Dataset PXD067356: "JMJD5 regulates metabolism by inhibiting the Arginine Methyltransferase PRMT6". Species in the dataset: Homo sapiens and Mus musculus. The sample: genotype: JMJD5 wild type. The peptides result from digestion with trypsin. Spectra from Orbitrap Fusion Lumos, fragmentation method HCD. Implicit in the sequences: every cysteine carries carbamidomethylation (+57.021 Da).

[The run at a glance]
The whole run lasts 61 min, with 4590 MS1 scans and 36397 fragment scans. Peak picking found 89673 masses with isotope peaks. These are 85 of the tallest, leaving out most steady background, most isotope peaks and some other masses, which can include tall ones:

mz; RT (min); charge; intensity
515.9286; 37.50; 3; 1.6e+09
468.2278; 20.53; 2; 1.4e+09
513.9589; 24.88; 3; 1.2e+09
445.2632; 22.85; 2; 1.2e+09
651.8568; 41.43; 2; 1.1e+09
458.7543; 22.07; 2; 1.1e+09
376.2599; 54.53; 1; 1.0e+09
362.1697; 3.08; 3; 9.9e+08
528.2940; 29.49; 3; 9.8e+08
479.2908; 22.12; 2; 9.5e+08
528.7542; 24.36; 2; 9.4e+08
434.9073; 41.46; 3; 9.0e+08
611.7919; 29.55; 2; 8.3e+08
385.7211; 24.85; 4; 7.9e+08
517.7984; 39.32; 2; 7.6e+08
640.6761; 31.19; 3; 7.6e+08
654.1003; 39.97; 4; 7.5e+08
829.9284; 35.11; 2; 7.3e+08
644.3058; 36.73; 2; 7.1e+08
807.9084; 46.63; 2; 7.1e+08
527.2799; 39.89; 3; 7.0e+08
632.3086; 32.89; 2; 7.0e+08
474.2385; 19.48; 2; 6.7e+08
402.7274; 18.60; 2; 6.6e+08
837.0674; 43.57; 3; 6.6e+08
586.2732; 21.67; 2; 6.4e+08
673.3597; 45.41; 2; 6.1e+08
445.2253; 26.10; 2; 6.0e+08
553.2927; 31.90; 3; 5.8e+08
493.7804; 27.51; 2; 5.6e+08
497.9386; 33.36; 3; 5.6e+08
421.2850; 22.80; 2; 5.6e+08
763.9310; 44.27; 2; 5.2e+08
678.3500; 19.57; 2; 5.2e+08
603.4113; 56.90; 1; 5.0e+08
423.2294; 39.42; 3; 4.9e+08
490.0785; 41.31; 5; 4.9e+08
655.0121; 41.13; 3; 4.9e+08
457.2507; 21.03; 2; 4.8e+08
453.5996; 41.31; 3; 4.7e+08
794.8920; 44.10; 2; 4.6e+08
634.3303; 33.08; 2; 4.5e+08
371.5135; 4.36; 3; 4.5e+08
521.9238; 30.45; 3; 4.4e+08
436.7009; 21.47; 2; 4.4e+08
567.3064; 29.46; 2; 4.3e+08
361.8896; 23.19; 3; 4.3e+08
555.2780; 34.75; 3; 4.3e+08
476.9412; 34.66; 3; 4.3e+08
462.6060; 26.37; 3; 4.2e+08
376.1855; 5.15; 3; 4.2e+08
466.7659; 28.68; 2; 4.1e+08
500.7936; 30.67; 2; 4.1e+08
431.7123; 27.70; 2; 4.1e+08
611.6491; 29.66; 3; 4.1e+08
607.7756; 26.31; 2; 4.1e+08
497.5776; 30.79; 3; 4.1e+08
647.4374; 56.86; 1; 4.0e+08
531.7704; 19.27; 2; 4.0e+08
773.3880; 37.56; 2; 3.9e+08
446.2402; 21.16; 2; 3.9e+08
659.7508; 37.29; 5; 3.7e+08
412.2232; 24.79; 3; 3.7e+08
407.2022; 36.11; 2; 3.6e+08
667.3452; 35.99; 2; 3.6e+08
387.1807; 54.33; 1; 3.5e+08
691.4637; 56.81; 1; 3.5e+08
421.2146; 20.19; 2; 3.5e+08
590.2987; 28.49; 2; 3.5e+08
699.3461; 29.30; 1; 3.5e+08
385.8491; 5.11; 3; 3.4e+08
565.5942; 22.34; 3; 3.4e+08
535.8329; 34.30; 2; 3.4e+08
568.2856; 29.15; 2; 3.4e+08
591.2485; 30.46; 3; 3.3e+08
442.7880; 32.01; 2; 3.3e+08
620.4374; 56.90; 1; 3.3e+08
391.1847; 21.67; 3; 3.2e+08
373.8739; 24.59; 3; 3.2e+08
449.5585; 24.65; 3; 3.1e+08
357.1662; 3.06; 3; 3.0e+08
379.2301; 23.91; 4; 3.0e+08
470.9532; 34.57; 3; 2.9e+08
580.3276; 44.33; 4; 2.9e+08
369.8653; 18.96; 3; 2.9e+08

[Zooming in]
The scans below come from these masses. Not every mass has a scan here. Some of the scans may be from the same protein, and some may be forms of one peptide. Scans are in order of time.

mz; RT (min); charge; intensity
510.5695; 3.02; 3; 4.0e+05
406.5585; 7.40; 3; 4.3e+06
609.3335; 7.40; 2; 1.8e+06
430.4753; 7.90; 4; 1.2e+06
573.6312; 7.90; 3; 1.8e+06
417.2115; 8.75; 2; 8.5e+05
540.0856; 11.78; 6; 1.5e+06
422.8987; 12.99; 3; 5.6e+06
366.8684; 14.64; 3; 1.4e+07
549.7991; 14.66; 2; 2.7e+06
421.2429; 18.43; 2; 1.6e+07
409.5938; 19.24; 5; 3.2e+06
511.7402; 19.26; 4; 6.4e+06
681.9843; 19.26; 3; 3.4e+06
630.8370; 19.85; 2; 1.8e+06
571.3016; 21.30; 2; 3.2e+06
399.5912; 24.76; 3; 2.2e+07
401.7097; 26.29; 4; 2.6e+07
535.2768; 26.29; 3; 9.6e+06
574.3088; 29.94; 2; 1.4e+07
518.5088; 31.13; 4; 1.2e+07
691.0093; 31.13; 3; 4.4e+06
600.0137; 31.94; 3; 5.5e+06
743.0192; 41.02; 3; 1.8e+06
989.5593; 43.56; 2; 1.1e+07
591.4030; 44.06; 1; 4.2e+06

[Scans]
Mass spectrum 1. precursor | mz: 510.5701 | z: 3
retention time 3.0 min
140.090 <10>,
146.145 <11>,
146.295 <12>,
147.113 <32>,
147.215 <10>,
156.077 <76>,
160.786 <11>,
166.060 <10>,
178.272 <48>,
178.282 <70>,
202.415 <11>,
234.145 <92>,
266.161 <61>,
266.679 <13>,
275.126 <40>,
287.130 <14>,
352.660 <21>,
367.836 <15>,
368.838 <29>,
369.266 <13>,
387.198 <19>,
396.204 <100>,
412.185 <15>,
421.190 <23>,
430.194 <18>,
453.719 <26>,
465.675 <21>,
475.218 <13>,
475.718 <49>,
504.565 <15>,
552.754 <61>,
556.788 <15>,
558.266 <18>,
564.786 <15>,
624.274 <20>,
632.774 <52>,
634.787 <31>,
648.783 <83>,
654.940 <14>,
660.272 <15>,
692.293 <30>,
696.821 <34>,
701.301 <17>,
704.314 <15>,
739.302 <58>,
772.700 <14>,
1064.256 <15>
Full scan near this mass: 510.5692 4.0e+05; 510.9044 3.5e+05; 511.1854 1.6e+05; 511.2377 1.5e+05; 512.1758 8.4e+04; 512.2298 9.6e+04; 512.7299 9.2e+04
Fragment assignments: 147.11 (y1 +K) | 234.15 (y2 +S) | 396.20 (y7++) | 453.72 (y8++ +D) | 632.77 (y11++ +NED) | 696.82 (y12++ +K) | 266.16 (b2 +HK) | 624.27 (b5 +NED) | 739.30 (b6 +D) | 648.78 (b11++) | 692.29 (b12++ +S) | 387.20 (y7-H2O++) | 504.57 (prec-H2O+++)
What it could be: {"HKNEDDNRASESK": "99%"}

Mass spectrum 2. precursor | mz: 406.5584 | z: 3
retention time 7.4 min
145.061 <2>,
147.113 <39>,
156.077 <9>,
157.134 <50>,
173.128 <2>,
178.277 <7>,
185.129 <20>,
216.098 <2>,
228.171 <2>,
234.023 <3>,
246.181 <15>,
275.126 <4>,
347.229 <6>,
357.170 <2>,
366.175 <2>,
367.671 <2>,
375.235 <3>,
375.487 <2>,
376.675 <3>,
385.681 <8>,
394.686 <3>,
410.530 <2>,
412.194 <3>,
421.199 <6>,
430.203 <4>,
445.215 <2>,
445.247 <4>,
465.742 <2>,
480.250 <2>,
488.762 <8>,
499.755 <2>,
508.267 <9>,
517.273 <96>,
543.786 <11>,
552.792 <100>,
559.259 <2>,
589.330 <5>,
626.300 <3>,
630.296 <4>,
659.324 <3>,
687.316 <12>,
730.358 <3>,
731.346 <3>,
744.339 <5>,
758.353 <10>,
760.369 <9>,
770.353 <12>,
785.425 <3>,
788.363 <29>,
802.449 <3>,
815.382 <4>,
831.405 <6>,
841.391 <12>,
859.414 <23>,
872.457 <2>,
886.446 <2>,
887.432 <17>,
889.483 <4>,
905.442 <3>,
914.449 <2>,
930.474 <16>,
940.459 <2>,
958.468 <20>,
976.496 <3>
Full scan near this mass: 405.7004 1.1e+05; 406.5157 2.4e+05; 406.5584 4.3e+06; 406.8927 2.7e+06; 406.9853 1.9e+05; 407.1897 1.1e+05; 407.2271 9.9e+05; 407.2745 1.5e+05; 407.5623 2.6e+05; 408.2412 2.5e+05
Fragment assignments: 147.11 (y1 +K) | 246.18 (y2 +V) | 347.23 (y3 +T) | 589.33 (y6 +GGQ) | 802.45 (y8 +GR) | 889.48 (y9 +S) | 445.25 (y9++) | 488.76 (y10++ +S) | 517.27 (y11++ +G) | 552.79 (y12++ +A) | 185.13 (b2 +LA) | 228.17 (y2-H2O) | 785.43 (y8-NH3) | 872.46 (y9-NH3) | 480.25 (y10-NH3++) | 508.27 (y11-H2O++) | 543.79 (y12-H2O++) | 157.13 (a2) | 145.06 (int. GS) | 216.10 (int. AGS)
What it could be: {"LAGSSGRGGQTVK": "99%"}

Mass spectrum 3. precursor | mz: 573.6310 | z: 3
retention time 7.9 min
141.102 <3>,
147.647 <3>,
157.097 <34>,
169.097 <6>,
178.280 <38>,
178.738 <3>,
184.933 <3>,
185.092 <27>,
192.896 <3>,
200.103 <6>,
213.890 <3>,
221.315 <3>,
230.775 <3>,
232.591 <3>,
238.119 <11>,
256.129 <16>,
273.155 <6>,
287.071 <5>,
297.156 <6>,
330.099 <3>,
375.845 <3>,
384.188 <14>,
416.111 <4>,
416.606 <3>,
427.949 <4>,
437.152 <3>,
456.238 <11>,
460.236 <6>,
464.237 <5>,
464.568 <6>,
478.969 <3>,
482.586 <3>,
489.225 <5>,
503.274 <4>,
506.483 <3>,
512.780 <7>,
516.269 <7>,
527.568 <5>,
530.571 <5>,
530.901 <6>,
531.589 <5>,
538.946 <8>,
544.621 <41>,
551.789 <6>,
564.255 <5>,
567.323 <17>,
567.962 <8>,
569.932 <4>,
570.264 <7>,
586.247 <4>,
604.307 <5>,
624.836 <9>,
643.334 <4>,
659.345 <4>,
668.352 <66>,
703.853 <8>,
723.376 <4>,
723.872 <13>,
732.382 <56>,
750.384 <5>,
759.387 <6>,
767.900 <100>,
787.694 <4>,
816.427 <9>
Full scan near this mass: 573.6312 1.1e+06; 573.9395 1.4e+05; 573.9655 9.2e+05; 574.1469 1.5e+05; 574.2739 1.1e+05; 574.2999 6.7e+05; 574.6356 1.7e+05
Fragment assignments: 567.32 (y10++) | 624.84 (y11++ +D) | 668.35 (y12++ +S) | 732.38 (y13++ +Q) | 767.90 (y14++ +A) | 816.43 (y15++ +P) | 544.62 (y15+++) | 185.09 (b2 +SP) | 256.13 (b3 +A) | 384.19 (b4 +Q) | 586.25 (b6 +SD) | 659.35 (y12-H2O++) | 723.38 (y13-H2O++) | 723.87 (y13-NH3++) | 759.39 (y14-NH3++) | 238.12 (b3-H2O) | 157.10 (a2) | 141.10 (int. PA-CO) | 169.10 (int. PA) | 200.10 (int. AQ) | 297.16 (int. PAQ)
What it could be: {"SPAQSDSTTQRRTVGK": "90%"}

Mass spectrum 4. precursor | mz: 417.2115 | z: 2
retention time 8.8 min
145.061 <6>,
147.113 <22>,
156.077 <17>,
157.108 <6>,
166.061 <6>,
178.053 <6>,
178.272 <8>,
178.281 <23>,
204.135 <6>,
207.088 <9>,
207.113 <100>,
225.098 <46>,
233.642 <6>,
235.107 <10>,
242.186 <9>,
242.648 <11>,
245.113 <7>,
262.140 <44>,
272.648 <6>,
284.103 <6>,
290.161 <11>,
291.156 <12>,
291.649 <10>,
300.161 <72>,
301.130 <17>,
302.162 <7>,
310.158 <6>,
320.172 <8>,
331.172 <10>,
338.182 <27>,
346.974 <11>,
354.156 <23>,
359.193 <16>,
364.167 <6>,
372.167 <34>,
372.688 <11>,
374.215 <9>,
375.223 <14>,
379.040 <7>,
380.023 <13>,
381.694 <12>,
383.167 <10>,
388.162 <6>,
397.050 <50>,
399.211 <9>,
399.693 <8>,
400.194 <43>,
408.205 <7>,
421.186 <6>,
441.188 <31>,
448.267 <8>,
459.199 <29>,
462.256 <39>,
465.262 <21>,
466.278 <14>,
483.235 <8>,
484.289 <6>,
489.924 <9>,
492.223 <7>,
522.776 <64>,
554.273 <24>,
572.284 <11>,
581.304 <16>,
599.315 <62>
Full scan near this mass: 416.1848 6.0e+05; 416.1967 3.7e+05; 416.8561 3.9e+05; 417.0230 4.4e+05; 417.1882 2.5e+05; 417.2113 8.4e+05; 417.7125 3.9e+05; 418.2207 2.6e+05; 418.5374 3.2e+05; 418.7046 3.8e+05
Fragment assignments: 262.14 (y2 +KD) | 375.22 (y3 +L) | 462.26 (y4 +S) | 599.32 (y5 +H) | 300.16 (y5++) | 381.69 (y6++ +Y) | 235.11 (b2 +AY) | 372.17 (b3 +H) | 459.20 (b4 +S) | 572.28 (b5 +L) | 245.11 (y2-NH3) | 581.30 (y5-H2O) | 291.16 (y5-H2O++) | 291.65 (y5-NH3++) | 372.69 (y6-H2O++) | 354.16 (b3-H2O) | 441.19 (b4-H2O) | 554.27 (b5-H2O) | 207.11 (a2) | 408.21 (prec-H2O++) | 207.09 (int. HS-H2O) | 225.10 (int. HS) | 242.19 (int. LK) | 301.13 (int. YH) | 320.17 (int. HSL-H2O) | 338.18 (int. HSL) | 388.16 (int. YHS) | 466.28 (int. HSLK)
What it could be: {"AYHSLKD": "99%"}

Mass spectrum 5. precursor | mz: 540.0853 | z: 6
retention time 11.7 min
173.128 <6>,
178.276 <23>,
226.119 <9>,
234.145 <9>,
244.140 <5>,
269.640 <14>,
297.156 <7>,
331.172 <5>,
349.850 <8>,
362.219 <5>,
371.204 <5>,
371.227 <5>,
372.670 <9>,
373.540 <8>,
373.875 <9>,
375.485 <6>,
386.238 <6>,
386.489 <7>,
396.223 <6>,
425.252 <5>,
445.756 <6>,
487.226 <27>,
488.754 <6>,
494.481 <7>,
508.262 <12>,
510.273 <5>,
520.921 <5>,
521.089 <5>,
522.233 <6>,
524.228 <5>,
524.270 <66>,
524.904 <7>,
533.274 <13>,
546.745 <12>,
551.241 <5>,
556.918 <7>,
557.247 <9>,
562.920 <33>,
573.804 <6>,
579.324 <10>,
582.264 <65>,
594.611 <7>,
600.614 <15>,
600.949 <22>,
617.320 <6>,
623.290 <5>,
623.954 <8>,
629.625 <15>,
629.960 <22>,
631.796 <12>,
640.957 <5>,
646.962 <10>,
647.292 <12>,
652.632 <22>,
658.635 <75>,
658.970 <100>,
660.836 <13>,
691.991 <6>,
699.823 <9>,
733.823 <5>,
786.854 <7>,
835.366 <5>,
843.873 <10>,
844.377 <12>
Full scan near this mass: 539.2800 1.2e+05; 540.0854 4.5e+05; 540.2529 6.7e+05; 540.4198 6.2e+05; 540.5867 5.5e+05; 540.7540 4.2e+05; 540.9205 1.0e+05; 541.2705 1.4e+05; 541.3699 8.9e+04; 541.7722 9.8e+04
Fragment assignments: 234.15 (y2 +SK) | 371.20 (y3 +H) | 508.26 (y4 +H) | 623.29 (y5 +D) | 699.82 (y12++) | 786.85 (y14++ +SS) | 524.90 (y14+++) | 843.87 (y15++ +N) | 562.92 (y15+++) | 600.61 (y16+++ +L) | 629.63 (y17+++ +S) | 658.64 (y18+++ +S) | 244.14 (b2 +SR) | 331.17 (b3 +S) | 546.75 (b10++) | 582.26 (b11++ +A) | 631.80 (b12++ +V) | 658.97 (b19+++) | 835.37 (y15-NH3++) | 487.23 (b5-H3PO4) | 533.27 (b11-H3PO4++) | 226.12 (int. PQ) | 297.16 (int. PQA) | 396.22 (int. PQAV) | 425.25 (int. KPQA) | 579.32 (int. PGKPQA) | 600.95 (y16+++ 13C) | 629.96 (y17+++ 13C) | 844.38 (y15++ 13C)
What it could be: {"SRSSS(+79.97)PGKPQAVSSLNSSHSRSHGNDHHSK": "65%", "SRSS(+79.97)SPGKPQAVSSLNSSHSRSHGNDHHSK": "25%", "SRS(+79.97)SSPGKPQAVSSLNSSHSRSHGNDHHSK": "5%"}
Same sequence; the site is what is uncertain.

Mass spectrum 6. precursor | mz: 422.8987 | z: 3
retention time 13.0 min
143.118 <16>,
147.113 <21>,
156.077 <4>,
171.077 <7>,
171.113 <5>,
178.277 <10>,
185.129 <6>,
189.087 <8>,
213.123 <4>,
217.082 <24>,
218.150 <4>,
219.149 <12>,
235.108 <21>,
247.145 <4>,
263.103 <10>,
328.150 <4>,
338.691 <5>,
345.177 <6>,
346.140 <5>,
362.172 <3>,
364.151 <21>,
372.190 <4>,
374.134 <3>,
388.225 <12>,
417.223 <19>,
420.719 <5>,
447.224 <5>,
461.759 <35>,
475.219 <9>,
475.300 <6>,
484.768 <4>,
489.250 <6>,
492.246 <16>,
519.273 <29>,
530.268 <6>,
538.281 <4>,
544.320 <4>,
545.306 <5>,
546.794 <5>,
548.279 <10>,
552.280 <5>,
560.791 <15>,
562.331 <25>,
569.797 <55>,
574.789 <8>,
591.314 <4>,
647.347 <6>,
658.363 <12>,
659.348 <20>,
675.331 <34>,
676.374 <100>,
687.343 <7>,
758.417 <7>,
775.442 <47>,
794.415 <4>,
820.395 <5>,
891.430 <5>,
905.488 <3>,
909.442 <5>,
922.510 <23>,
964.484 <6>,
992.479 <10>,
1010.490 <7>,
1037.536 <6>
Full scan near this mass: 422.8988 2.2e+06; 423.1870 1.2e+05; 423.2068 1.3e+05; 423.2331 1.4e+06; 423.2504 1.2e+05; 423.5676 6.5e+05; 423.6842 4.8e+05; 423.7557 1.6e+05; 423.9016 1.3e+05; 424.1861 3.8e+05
Fragment assignments: 147.11 (y1 +K) | 218.15 (y2 +A) | 475.30 (y4 +RT) | 562.33 (y5 +S) | 676.37 (y6 +N) | 338.69 (y6++) | 775.44 (y7 +V) | 388.23 (y7++) | 922.51 (y8 +F) | 461.76 (y8++) | 1037.54 (y9 +D) | 519.27 (y9++) | 569.80 (y10++ +T) | 345.18 (b3 +KTD) | 492.25 (b4 +F) | 591.31 (b5 +V) | 560.79 (b10++) | 544.32 (y5-H2O) | 545.31 (y5-NH3) | 658.36 (y6-H2O) | 659.35 (y6-NH3) | 758.42 (y7-NH3) | 905.49 (y8-NH3) | 213.12 (b2-NH3) | 328.15 (b3-NH3) | 475.22 (b4-NH3) | 687.34 (b6-H2O) | 552.28 (b10-NH3++) | 417.22 (prec-NH3+++) | 189.09 (int. TD-CO) | 217.08 (int. TD) | 219.15 (int. FV-CO) | 235.11 (int. DF-CO) | 247.15 (int. FV) | 263.10 (int. DF) | 346.14 (int. TDF-H2O) | 362.17 (int. DFV) | 364.15 (int. TDF)
What it could be: {"KTDFVNSRTAK": "99%"}

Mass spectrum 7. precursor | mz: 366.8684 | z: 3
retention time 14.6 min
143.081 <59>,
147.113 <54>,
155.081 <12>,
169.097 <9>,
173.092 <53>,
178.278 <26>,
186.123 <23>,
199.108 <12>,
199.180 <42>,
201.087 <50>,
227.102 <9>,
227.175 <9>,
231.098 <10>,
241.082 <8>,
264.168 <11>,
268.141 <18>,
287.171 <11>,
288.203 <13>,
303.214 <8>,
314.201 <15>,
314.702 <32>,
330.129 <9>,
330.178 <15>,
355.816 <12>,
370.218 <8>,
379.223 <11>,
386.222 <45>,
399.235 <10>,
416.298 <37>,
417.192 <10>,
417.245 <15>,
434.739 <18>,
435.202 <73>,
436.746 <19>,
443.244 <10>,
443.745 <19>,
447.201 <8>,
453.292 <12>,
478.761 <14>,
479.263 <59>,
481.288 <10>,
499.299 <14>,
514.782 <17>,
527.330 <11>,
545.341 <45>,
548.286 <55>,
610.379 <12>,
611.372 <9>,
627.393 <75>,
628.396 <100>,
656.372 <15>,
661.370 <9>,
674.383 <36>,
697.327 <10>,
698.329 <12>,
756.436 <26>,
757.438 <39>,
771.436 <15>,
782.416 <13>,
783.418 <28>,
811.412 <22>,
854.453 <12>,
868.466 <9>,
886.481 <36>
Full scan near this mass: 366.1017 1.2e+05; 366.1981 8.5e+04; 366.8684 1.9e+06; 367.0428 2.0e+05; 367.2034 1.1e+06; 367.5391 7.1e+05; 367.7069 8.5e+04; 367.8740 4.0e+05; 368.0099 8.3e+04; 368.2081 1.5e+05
Fragment assignments: 147.11 (y1 +K) | 627.39 (y6) | 314.20 (y6++) | 756.44 (y7 +E) | 443.24 (y8++ +E) | 478.76 (y9++ +A) | 143.08 (b2 +AA) | 186.12 (a3)
What it could be: {"AAAEEPRGGLK": "99%"}

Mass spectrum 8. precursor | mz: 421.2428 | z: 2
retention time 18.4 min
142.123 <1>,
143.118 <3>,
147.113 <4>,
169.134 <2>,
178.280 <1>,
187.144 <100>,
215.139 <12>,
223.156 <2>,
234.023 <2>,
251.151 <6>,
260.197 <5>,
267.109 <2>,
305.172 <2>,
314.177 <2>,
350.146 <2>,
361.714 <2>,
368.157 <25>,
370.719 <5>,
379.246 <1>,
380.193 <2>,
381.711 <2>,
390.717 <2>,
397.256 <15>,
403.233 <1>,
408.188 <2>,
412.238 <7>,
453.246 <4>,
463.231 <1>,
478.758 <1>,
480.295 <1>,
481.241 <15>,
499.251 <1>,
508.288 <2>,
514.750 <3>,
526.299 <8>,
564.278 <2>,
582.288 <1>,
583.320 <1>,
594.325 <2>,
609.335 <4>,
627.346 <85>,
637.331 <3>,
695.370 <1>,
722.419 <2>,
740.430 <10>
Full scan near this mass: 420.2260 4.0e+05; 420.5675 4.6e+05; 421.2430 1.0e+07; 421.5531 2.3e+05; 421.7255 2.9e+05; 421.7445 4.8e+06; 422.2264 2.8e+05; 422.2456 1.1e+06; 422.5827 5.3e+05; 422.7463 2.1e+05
Fragment assignments: 147.11 (y1 +K) | 260.20 (y2 +L) | 397.26 (y3 +H) | 526.30 (y4 +E) | 627.35 (y5 +T) | 314.18 (y5++) | 740.43 (y6 +L) | 370.72 (y6++) | 215.14 (b2 +TL) | 582.29 (b5 +TEH) | 695.37 (b6 +L) | 379.25 (y3-H2O) | 508.29 (y4-H2O) | 609.34 (y5-H2O) | 305.17 (y5-H2O++) | 722.42 (y6-H2O) | 361.71 (y6-H2O++) | 564.28 (b5-H2O) | 187.14 (a2) | 412.24 (prec-H2O++) | 223.16 (int. HL-CO) | 251.15 (int. HL) | 267.11 (int. EH) | 350.15 (int. TEH-H2O) | 368.16 (int. TEH) | 380.19 (int. EHL) | 481.24 (int. LTEH)
What it could be: {"TLTEHLK": "99%"}

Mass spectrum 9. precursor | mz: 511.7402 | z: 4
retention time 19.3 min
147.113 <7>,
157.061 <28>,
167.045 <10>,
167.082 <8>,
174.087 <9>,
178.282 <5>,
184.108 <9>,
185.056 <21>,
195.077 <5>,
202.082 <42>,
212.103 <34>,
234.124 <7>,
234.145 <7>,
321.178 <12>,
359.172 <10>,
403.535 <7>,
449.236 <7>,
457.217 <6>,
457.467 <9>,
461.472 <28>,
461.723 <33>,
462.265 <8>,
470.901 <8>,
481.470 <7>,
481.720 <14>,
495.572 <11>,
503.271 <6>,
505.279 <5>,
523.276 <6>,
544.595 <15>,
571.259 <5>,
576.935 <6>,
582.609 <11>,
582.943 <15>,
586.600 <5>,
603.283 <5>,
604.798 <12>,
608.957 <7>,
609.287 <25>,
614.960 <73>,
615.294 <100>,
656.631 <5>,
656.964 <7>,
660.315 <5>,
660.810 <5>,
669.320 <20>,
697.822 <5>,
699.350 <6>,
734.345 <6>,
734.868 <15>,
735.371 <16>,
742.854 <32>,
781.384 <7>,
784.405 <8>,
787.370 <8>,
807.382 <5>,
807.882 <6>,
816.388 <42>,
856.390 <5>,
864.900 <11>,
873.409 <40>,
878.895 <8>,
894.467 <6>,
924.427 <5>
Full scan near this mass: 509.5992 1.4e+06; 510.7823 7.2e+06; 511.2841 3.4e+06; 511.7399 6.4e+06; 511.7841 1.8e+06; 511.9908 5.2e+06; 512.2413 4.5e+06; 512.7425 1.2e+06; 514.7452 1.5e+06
Fragment assignments: 147.11 (y1 +K) | 234.15 (y2 +S) | 321.18 (y3 +S) | 449.24 (y4 +Q) | 787.37 (y8) | 924.43 (y9 +H) | 604.80 (y11++ +QR) | 403.54 (y11+++) | 669.32 (y12++ +E) | 742.85 (y13++ +F) | 495.57 (y13+++) | 816.39 (y14++ +F) | 544.60 (y14+++) | 873.41 (y15++ +N) | 582.61 (y15+++) | 614.96 (y16+++ +P) | 461.47 (y16++++) | 202.08 (b2 +SN) | 660.32 (y12-H2O++) | 660.81 (y12-NH3++) | 734.35 (y13-NH3++) | 807.38 (y14-H2O++) | 807.88 (y14-NH3++) | 864.90 (y15-NH3++) | 185.06 (b2-NH3) | 174.09 (a2) | 184.11 (int. NP-CO) | 212.10 (int. NP) | 359.17 (int. PNF) | 461.72 (y16++++ 13C) | 582.94 (y15+++ 13C) | 615.29 (y16+++ 13C)
What it could be: {"SNPNFFEQRHGGSHQSSK": "99%"}

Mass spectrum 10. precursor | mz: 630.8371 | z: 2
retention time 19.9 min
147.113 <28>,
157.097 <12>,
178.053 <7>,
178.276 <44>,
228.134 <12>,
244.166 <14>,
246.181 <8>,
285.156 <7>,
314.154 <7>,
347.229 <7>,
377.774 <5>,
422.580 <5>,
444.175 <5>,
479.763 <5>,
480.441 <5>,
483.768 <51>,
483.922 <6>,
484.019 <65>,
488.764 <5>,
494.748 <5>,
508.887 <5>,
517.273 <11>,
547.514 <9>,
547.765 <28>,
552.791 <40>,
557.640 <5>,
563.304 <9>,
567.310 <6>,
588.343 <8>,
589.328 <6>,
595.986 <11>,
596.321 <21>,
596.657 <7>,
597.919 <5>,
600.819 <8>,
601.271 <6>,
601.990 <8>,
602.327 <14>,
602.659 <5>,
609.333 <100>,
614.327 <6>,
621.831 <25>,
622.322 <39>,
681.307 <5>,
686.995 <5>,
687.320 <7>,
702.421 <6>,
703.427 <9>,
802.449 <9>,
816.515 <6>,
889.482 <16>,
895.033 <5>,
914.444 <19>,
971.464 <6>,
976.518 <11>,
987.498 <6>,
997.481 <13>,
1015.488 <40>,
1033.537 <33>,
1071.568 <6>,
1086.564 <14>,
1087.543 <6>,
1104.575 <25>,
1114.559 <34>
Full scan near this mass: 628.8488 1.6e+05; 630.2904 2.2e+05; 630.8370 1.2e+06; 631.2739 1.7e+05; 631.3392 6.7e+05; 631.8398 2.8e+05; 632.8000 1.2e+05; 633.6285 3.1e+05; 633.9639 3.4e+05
Relative to scan 2, the neutral mass is about 43.01 Da heavier. Recurring here: that scan's y2, y3, y6, y8, y9, y10++, y11++ and y12++. Shifted by that mass: scan 2's b2 to 228.13.
Fragment assignments: 147.11 (y1 +K) | 246.18 (y2 +V) | 347.23 (y3 +T) | 589.33 (y6 +GGQ) | 802.45 (y8 +GR) | 889.48 (y9 +S) | 976.52 (y10 +S) | 488.76 (y10++) | 1033.54 (y11 +G) | 517.27 (y11++) | 1104.58 (y12 +A) | 552.79 (y12++) | 157.10 (b1 +(+43.01)-L) | 228.13 (b2 +A) | 285.16 (b3 +G) | 914.44 (b10) | 1015.49 (b11 +T) | 1114.56 (b12 +V) | 1086.56 (y12-H2O) | 1087.54 (y12-NH3) | 997.48 (b11-H2O) | 987.50 (a11) | 621.83 (prec-H2O++) | 622.32 (prec-NH3++)
What it could be: {"(+43.01)-LAGSSGRGGQTVK": "85%"}

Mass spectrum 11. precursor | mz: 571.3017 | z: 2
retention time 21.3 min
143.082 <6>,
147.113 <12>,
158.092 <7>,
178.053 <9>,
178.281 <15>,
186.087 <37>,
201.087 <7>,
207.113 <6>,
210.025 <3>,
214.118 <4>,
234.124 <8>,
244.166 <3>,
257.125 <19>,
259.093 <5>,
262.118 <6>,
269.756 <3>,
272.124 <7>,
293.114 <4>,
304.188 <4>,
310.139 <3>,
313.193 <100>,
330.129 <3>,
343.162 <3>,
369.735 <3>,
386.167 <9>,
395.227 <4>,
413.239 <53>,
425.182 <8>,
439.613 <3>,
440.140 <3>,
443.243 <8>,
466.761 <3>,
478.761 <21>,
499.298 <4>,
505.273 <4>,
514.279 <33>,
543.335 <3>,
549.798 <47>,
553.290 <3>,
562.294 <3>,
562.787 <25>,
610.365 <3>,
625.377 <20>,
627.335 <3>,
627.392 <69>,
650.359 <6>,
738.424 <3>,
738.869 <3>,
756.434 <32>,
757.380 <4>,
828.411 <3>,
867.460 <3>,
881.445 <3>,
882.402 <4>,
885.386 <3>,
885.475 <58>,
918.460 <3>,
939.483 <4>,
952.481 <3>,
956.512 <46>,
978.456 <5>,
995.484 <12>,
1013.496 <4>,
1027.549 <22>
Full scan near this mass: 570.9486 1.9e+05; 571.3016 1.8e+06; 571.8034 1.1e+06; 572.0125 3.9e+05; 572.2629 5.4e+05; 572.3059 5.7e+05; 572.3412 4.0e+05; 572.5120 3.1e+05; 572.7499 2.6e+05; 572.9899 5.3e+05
Against scan 7, the neutral mass is about 43.01 Da heavier. Recurring here: scan 7's y1, y6, y7, y8++ and y9++. Moved by the same mass: scan 7's b2 to 186.09.
Fragment assignments: 147.11 (y1 +K) | 627.39 (y6) | 756.43 (y7 +E) | 885.48 (y8 +E) | 443.24 (y8++) | 956.51 (y9 +A) | 478.76 (y9++) | 1027.55 (y10 +A) | 514.28 (y10++) | 186.09 (b2 +(+43.01)-AA) | 257.13 (b3 +A) | 386.17 (b4 +E) | 882.40 (b9) | 995.48 (b10 +L) | 610.37 (y6-NH3) | 738.42 (y7-H2O) | 867.46 (y8-H2O) | 939.48 (y9-NH3) | 505.27 (y10-H2O++) | 978.46 (b10-NH3) | 158.09 (a2) | 562.29 (prec-H2O++) | 562.79 (prec-NH3++) | 143.08 (int. AA) | 201.09 (int. AE) | 259.09 (int. EE) | 272.12 (int. AAE) | 330.13 (int. AEE)
What it could be: {"(+43.01)-AAAEEPRGGLK": "85%"}

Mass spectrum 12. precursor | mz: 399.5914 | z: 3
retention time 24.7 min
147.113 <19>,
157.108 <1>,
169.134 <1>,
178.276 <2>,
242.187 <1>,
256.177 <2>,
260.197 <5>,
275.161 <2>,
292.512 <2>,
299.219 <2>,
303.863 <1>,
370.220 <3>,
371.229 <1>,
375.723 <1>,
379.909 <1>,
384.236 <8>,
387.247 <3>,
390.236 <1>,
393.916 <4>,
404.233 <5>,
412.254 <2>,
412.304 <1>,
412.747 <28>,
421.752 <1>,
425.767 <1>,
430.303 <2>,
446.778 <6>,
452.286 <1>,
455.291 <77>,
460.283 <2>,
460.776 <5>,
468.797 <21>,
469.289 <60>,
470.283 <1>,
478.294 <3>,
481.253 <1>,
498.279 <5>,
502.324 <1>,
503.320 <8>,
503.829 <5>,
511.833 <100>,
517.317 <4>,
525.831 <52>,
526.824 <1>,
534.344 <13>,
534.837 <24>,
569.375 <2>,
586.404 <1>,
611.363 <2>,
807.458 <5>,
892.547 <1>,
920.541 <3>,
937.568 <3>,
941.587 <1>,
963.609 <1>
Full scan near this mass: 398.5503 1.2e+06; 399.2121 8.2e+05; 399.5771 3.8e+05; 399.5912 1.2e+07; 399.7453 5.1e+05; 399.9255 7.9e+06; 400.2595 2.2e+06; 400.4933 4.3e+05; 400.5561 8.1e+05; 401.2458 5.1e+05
Fragment assignments: 147.11 (y1 +K) | 260.20 (y2 +L) | 430.30 (y4 +GI) | 586.40 (y5 +R) | 941.59 (y8 +NQL) | 256.18 (b2 +RV) | 370.22 (b3 +N) | 498.28 (b4 +Q) | 611.36 (b5 +L) | 384.24 (b6++ +R) | 412.75 (b7++ +G) | 937.57 (b8 +I) | 469.29 (b8++) | 525.83 (b9++ +L) | 242.19 (y2-H2O) | 569.38 (y5-NH3) | 481.25 (b4-NH3) | 375.72 (b6-NH3++) | 807.46 (b7-NH3) | 404.23 (b7-NH3++) | 920.54 (b8-NH3) | 460.28 (b8-H2O++) | 460.78 (b8-NH3++) | 517.32 (b9-NH3++) | 470.28 (a4) | 393.92 (prec-NH3+++)
What it could be: {"RVNQLRGILK": "99%"}

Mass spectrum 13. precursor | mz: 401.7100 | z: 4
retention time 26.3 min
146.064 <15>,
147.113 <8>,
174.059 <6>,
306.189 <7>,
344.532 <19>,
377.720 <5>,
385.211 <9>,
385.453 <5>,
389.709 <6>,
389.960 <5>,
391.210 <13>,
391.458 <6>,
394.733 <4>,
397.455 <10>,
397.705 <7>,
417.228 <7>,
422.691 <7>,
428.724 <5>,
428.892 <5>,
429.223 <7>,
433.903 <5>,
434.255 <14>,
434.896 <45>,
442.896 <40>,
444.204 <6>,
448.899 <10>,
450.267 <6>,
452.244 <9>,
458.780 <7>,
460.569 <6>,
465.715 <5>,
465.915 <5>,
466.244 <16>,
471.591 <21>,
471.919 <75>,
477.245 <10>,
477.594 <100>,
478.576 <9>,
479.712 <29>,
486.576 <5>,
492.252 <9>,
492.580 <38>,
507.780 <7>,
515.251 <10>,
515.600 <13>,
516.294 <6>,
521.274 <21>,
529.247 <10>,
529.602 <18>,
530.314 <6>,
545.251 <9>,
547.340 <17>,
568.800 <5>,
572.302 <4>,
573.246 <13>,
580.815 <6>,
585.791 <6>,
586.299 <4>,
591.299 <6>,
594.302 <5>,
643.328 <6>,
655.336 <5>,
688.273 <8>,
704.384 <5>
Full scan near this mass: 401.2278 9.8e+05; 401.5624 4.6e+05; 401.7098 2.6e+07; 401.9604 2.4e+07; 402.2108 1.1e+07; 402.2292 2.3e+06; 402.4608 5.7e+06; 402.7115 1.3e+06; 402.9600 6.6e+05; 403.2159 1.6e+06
Fragment assignments: 147.11 (y1 +K) | 434.26 (y3 +RM) | 547.34 (y4 +L) | 458.78 (y7++ +RNV) | 306.19 (y7+++) | 516.29 (y8++ +D) | 344.53 (y8+++) | 580.82 (y9++ +E) | 477.59 (y11+++ +NR) | 174.06 (b1 +(+42.01)-M) | 444.20 (b3 +NR) | 573.25 (b4 +E) | 688.27 (b5 +D) | 422.69 (b6++ +R) | 479.71 (b7++ +N) | 529.25 (b8++ +V) | 585.79 (b9++ +L) | 442.90 (b10+++ +R) | 486.58 (b11+++ +M) | 417.23 (y3-NH3) | 530.31 (y4-NH3) | 450.27 (y7-NH3++) | 507.78 (y8-NH3++) | 572.30 (y9-NH3++) | 146.06 (a1) | 545.25 (a4) | 397.46 (prec-NH3++++) | 397.71 (prec-NH3++++ 13C)
What it could be: {"(+42.01)-MNREDRNVLRMK": "99%"}

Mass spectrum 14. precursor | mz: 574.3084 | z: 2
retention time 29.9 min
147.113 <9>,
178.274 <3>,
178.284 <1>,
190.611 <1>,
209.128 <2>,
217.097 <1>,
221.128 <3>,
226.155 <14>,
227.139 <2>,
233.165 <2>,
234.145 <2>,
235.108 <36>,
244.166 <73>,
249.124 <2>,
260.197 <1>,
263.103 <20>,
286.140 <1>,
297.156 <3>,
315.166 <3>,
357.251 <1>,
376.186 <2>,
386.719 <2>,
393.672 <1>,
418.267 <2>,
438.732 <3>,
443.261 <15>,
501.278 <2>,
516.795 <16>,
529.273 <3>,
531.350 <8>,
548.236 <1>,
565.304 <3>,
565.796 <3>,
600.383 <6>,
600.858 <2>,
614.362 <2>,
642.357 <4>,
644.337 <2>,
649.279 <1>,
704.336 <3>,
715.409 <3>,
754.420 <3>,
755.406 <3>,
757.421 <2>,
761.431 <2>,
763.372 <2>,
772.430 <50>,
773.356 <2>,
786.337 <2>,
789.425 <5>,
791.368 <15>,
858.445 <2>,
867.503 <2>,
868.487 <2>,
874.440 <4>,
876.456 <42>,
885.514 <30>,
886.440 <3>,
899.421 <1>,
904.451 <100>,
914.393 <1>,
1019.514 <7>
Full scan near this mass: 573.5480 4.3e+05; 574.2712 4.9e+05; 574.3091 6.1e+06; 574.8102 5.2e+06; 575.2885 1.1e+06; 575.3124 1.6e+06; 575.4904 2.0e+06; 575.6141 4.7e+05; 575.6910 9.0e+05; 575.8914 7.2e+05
Fragment assignments: 147.11 (y1 +K) | 244.17 (y2 +P) | 357.25 (y3 +I) | 600.38 (y5 +RS) | 715.41 (y6 +D) | 772.43 (y7 +G) | 386.72 (y7++) | 885.51 (y8 +I) | 443.26 (y8++) | 516.80 (y9++ +F) | 263.10 (b2 +DF) | 376.19 (b3 +I) | 548.24 (b5 +GD) | 704.34 (b6 +R) | 791.37 (b7 +S) | 904.45 (b8 +I) | 226.16 (y2-H2O) | 227.14 (y2-NH3) | 754.42 (y7-H2O) | 755.41 (y7-NH3) | 867.50 (y8-H2O) | 868.49 (y8-NH3) | 773.36 (b7-H2O) | 886.44 (b8-H2O) | 235.11 (a2) | 763.37 (a7) | 876.46 (a8) | 565.30 (prec-H2O++) | 565.80 (prec-NH3++) | 286.14 (int. IGD)
What it could be: {"DFIGDRSIPK": "99%"}

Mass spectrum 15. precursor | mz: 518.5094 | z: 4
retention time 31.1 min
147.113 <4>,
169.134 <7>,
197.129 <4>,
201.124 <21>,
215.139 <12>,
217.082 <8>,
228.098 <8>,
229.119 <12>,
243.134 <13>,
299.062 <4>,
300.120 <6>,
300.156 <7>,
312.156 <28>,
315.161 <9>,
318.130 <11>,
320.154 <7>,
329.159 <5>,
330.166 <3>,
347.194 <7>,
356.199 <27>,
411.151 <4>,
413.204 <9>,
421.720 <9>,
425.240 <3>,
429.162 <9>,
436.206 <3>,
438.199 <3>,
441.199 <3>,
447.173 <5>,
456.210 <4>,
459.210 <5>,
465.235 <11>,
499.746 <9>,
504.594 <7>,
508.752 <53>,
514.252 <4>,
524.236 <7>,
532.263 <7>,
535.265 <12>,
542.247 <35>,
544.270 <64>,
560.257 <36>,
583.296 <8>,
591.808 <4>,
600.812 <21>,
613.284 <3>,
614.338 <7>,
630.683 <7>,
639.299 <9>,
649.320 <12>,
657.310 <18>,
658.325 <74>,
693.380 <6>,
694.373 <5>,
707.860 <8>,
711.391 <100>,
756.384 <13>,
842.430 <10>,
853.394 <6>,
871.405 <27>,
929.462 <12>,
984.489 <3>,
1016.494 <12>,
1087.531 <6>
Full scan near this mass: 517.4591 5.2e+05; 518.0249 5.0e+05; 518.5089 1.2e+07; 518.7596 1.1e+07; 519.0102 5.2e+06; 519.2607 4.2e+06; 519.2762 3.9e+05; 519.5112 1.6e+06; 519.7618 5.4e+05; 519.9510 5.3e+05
Fragment assignments: 147.11 (y1 +K) | 614.34 (y5) | 711.39 (y6 +P) | 356.20 (y6++) | 842.43 (y7 +M) | 421.72 (y7++) | 929.46 (y8 +S) | 465.24 (y8++) | 1016.49 (y9 +S) | 508.75 (y9++) | 1087.53 (y10 +A) | 544.27 (y10++) | 600.81 (y11++ +L) | 658.33 (y12++ +D) | 707.86 (y13++ +V) | 504.59 (y14+++ +P) | 243.13 (b2 +IE) | 330.17 (b3 +S) | 459.21 (b4 +E) | 560.26 (b5 +T) | 657.31 (b6 +P) | 756.38 (b7 +V) | 871.41 (b8 +D) | 984.49 (b9 +L) | 693.38 (y6-H2O) | 347.19 (y6-H2O++) | 413.20 (y7-NH3++) | 499.75 (y9-H2O++) | 535.27 (y10-H2O++) | 591.81 (y11-H2O++) | 649.32 (y12-H2O++) | 312.16 (b3-H2O) | 441.20 (b4-H2O) | 542.25 (b5-H2O) | 639.30 (b6-H2O) | 853.39 (b8-H2O) | 215.14 (a2) | 532.26 (a5) | 514.25 (prec-NH3++++) | 169.13 (int. PV-CO) | 197.13 (int. PV) | 201.12 (int. DL-CO) | 217.08 (int. ES) | 229.12 (int. DL) | 300.12 (int. SET-H2O) | 300.16 (int. DLA) | 318.13 (int. SET) | 425.24 (int. PVDL) | 447.17 (int. ESET)
What it could be: {"IESETPVDLASSMPSSRHK": "99%"}

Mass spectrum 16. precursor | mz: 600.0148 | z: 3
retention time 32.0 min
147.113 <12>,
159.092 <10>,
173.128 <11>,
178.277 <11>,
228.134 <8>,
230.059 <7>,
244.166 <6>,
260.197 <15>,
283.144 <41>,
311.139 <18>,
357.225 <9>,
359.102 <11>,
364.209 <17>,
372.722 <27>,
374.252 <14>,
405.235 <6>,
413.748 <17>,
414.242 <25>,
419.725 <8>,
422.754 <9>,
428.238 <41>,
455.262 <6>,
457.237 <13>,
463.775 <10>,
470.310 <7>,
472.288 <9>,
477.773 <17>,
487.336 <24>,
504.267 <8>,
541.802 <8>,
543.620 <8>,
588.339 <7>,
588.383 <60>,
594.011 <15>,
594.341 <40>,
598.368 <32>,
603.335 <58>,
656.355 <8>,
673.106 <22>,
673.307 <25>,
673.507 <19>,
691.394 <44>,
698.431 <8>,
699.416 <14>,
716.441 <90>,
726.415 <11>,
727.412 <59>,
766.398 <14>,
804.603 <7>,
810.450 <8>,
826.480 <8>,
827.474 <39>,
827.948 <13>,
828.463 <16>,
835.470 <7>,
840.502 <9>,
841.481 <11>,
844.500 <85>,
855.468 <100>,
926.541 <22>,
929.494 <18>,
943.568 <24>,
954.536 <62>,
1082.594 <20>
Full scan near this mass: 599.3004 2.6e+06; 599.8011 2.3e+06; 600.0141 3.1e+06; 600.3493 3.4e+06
Fragment assignments: 147.11 (y1 +K) | 374.25 (y3 +AR) | 487.34 (y4 +L) | 588.38 (y5 +T) | 716.44 (y6 +Q) | 844.50 (y7 +Q) | 422.75 (y7++) | 943.57 (y8 +V) | 472.29 (y8++) | 357.23 (b3 +SLR) | 470.31 (b4 +I) | 598.37 (b5 +Q) | 727.41 (b6 +E) | 364.21 (b6++) | 855.47 (b7 +Q) | 428.24 (b7++) | 954.54 (b8 +V) | 477.77 (b8++) | 1082.59 (b9 +Q) | 541.80 (b9++) | 656.36 (b11++ +QT) | 698.43 (y6-H2O) | 699.42 (y6-NH3) | 827.47 (y7-NH3) | 413.75 (y7-H2O++) | 414.24 (y7-NH3++) | 926.54 (y8-NH3) | 463.78 (y8-NH3++) | 419.73 (b7-NH3++) | 173.13 (a2) | 594.01 (prec-H2O+++) | 594.34 (prec-NH3+++) | 228.13 (int. QV)
What it could be: {"SLRIQEQVQQTLARK": "99%"}

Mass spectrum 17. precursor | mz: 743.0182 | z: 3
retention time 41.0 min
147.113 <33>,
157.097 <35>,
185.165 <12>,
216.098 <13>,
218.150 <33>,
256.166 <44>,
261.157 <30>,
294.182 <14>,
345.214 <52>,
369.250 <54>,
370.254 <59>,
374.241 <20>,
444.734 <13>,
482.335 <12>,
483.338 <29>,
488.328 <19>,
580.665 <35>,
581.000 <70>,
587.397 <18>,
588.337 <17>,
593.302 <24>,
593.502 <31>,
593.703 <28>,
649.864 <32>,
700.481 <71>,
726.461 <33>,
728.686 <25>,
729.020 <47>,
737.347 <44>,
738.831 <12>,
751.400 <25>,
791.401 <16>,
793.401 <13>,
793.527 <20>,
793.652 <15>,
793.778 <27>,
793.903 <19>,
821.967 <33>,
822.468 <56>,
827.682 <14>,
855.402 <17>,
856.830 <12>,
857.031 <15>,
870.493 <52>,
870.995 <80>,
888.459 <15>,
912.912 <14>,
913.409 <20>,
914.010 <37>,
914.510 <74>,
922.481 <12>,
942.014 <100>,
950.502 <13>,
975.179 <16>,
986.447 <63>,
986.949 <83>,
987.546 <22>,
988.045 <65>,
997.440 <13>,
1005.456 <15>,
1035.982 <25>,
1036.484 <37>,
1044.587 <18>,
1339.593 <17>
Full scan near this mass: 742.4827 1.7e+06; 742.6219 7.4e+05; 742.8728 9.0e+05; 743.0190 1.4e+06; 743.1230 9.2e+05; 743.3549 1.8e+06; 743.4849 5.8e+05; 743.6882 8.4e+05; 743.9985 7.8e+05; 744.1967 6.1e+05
Fragment assignments: 147.11 (y1 +K) | 218.15 (y2 +A) | 588.34 (y5 +LQE) | 751.40 (y6 +Y) | 888.46 (y7 +H) | 444.73 (y7++) | 855.40 (y14++) | 912.91 (y15++ +D) | 986.45 (y16++ +F) | 1035.98 (y17++ +V) | 157.10 (b1 +(+43.01)-L) | 256.17 (b2 +V) | 1339.59 (b11) | 738.83 (b12++ +H) | 1005.46 (b16++) | 737.35 (prec-NH3+++) | 913.41 (y15++ 13C) | 986.95 (y16++ 13C) | 1036.48 (y17++ 13C)
What it could be: {"(+43.01)-LVFDDRNYSADHYLQEAK": "85%"}

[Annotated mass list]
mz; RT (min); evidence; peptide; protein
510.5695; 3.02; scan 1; HKNEDDNRASESK; AFF4
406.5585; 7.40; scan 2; LAGSSGRGGQTVK; PKP2
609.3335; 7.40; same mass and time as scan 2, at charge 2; LAGSSGRGGQTVK; PKP2
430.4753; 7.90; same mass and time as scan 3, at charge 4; SPAQSDSTTQRRTVGK; AFF4
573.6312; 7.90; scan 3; SPAQSDSTTQRRTVGK; AFF4
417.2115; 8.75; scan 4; AYHSLKD; PKP2
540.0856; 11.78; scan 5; SRSSS(+79.97)PGKPQAVSSLNSSHSRSHGNDHHSK (site uncertain); AFF4
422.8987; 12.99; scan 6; KTDFVNSRTAK; PKP2
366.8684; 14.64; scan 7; AAAEEPRGGLK; AFF4
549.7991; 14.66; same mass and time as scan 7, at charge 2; AAAEEPRGGLK; AFF4
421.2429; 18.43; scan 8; TLTEHLK; AFF4
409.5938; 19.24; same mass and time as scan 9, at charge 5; SNPNFFEQRHGGSHQSSK; AFF4
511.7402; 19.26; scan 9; SNPNFFEQRHGGSHQSSK; AFF4
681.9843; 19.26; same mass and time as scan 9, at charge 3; SNPNFFEQRHGGSHQSSK; AFF4
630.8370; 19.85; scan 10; (+43.01)-LAGSSGRGGQTVK; PKP2
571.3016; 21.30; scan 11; (+43.01)-AAAEEPRGGLK; AFF4
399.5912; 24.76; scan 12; RVNQLRGILK; PKP2
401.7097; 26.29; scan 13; (+42.01)-MNREDRNVLRMK; AFF4
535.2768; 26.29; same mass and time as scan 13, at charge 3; (+42.01)-MNREDRNVLRMK; AFF4
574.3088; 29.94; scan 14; DFIGDRSIPK; AFF4
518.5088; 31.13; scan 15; IESETPVDLASSMPSSRHK; AFF4
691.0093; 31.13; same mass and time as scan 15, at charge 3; IESETPVDLASSMPSSRHK; AFF4
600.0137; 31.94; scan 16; SLRIQEQVQQTLARK; PKP2
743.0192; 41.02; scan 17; (+43.01)-LVFDDRNYSADHYLQEAK; AFF4
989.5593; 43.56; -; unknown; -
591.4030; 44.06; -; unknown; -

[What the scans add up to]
- Scans 1, 3, 5, 7, 8, 9, 11, 13, 14, 15 and 17: 10 peptides of AF4/FMR2 family member 4 (AFF4, Q9UHB7). These scans cover residues 1-12, 64-73, 90-107, 176-205, 549-564, 573-602, 768-780, 906-923 and 1027-1033 of its 1163 residues.
- Scans 2, 4, 6, 10, 12 and 16: 5 peptides of Plakophilin-2 (PKP2, Q99959). These scans cover residues 40-67, 390-399 and 864-881 of its 881 residues.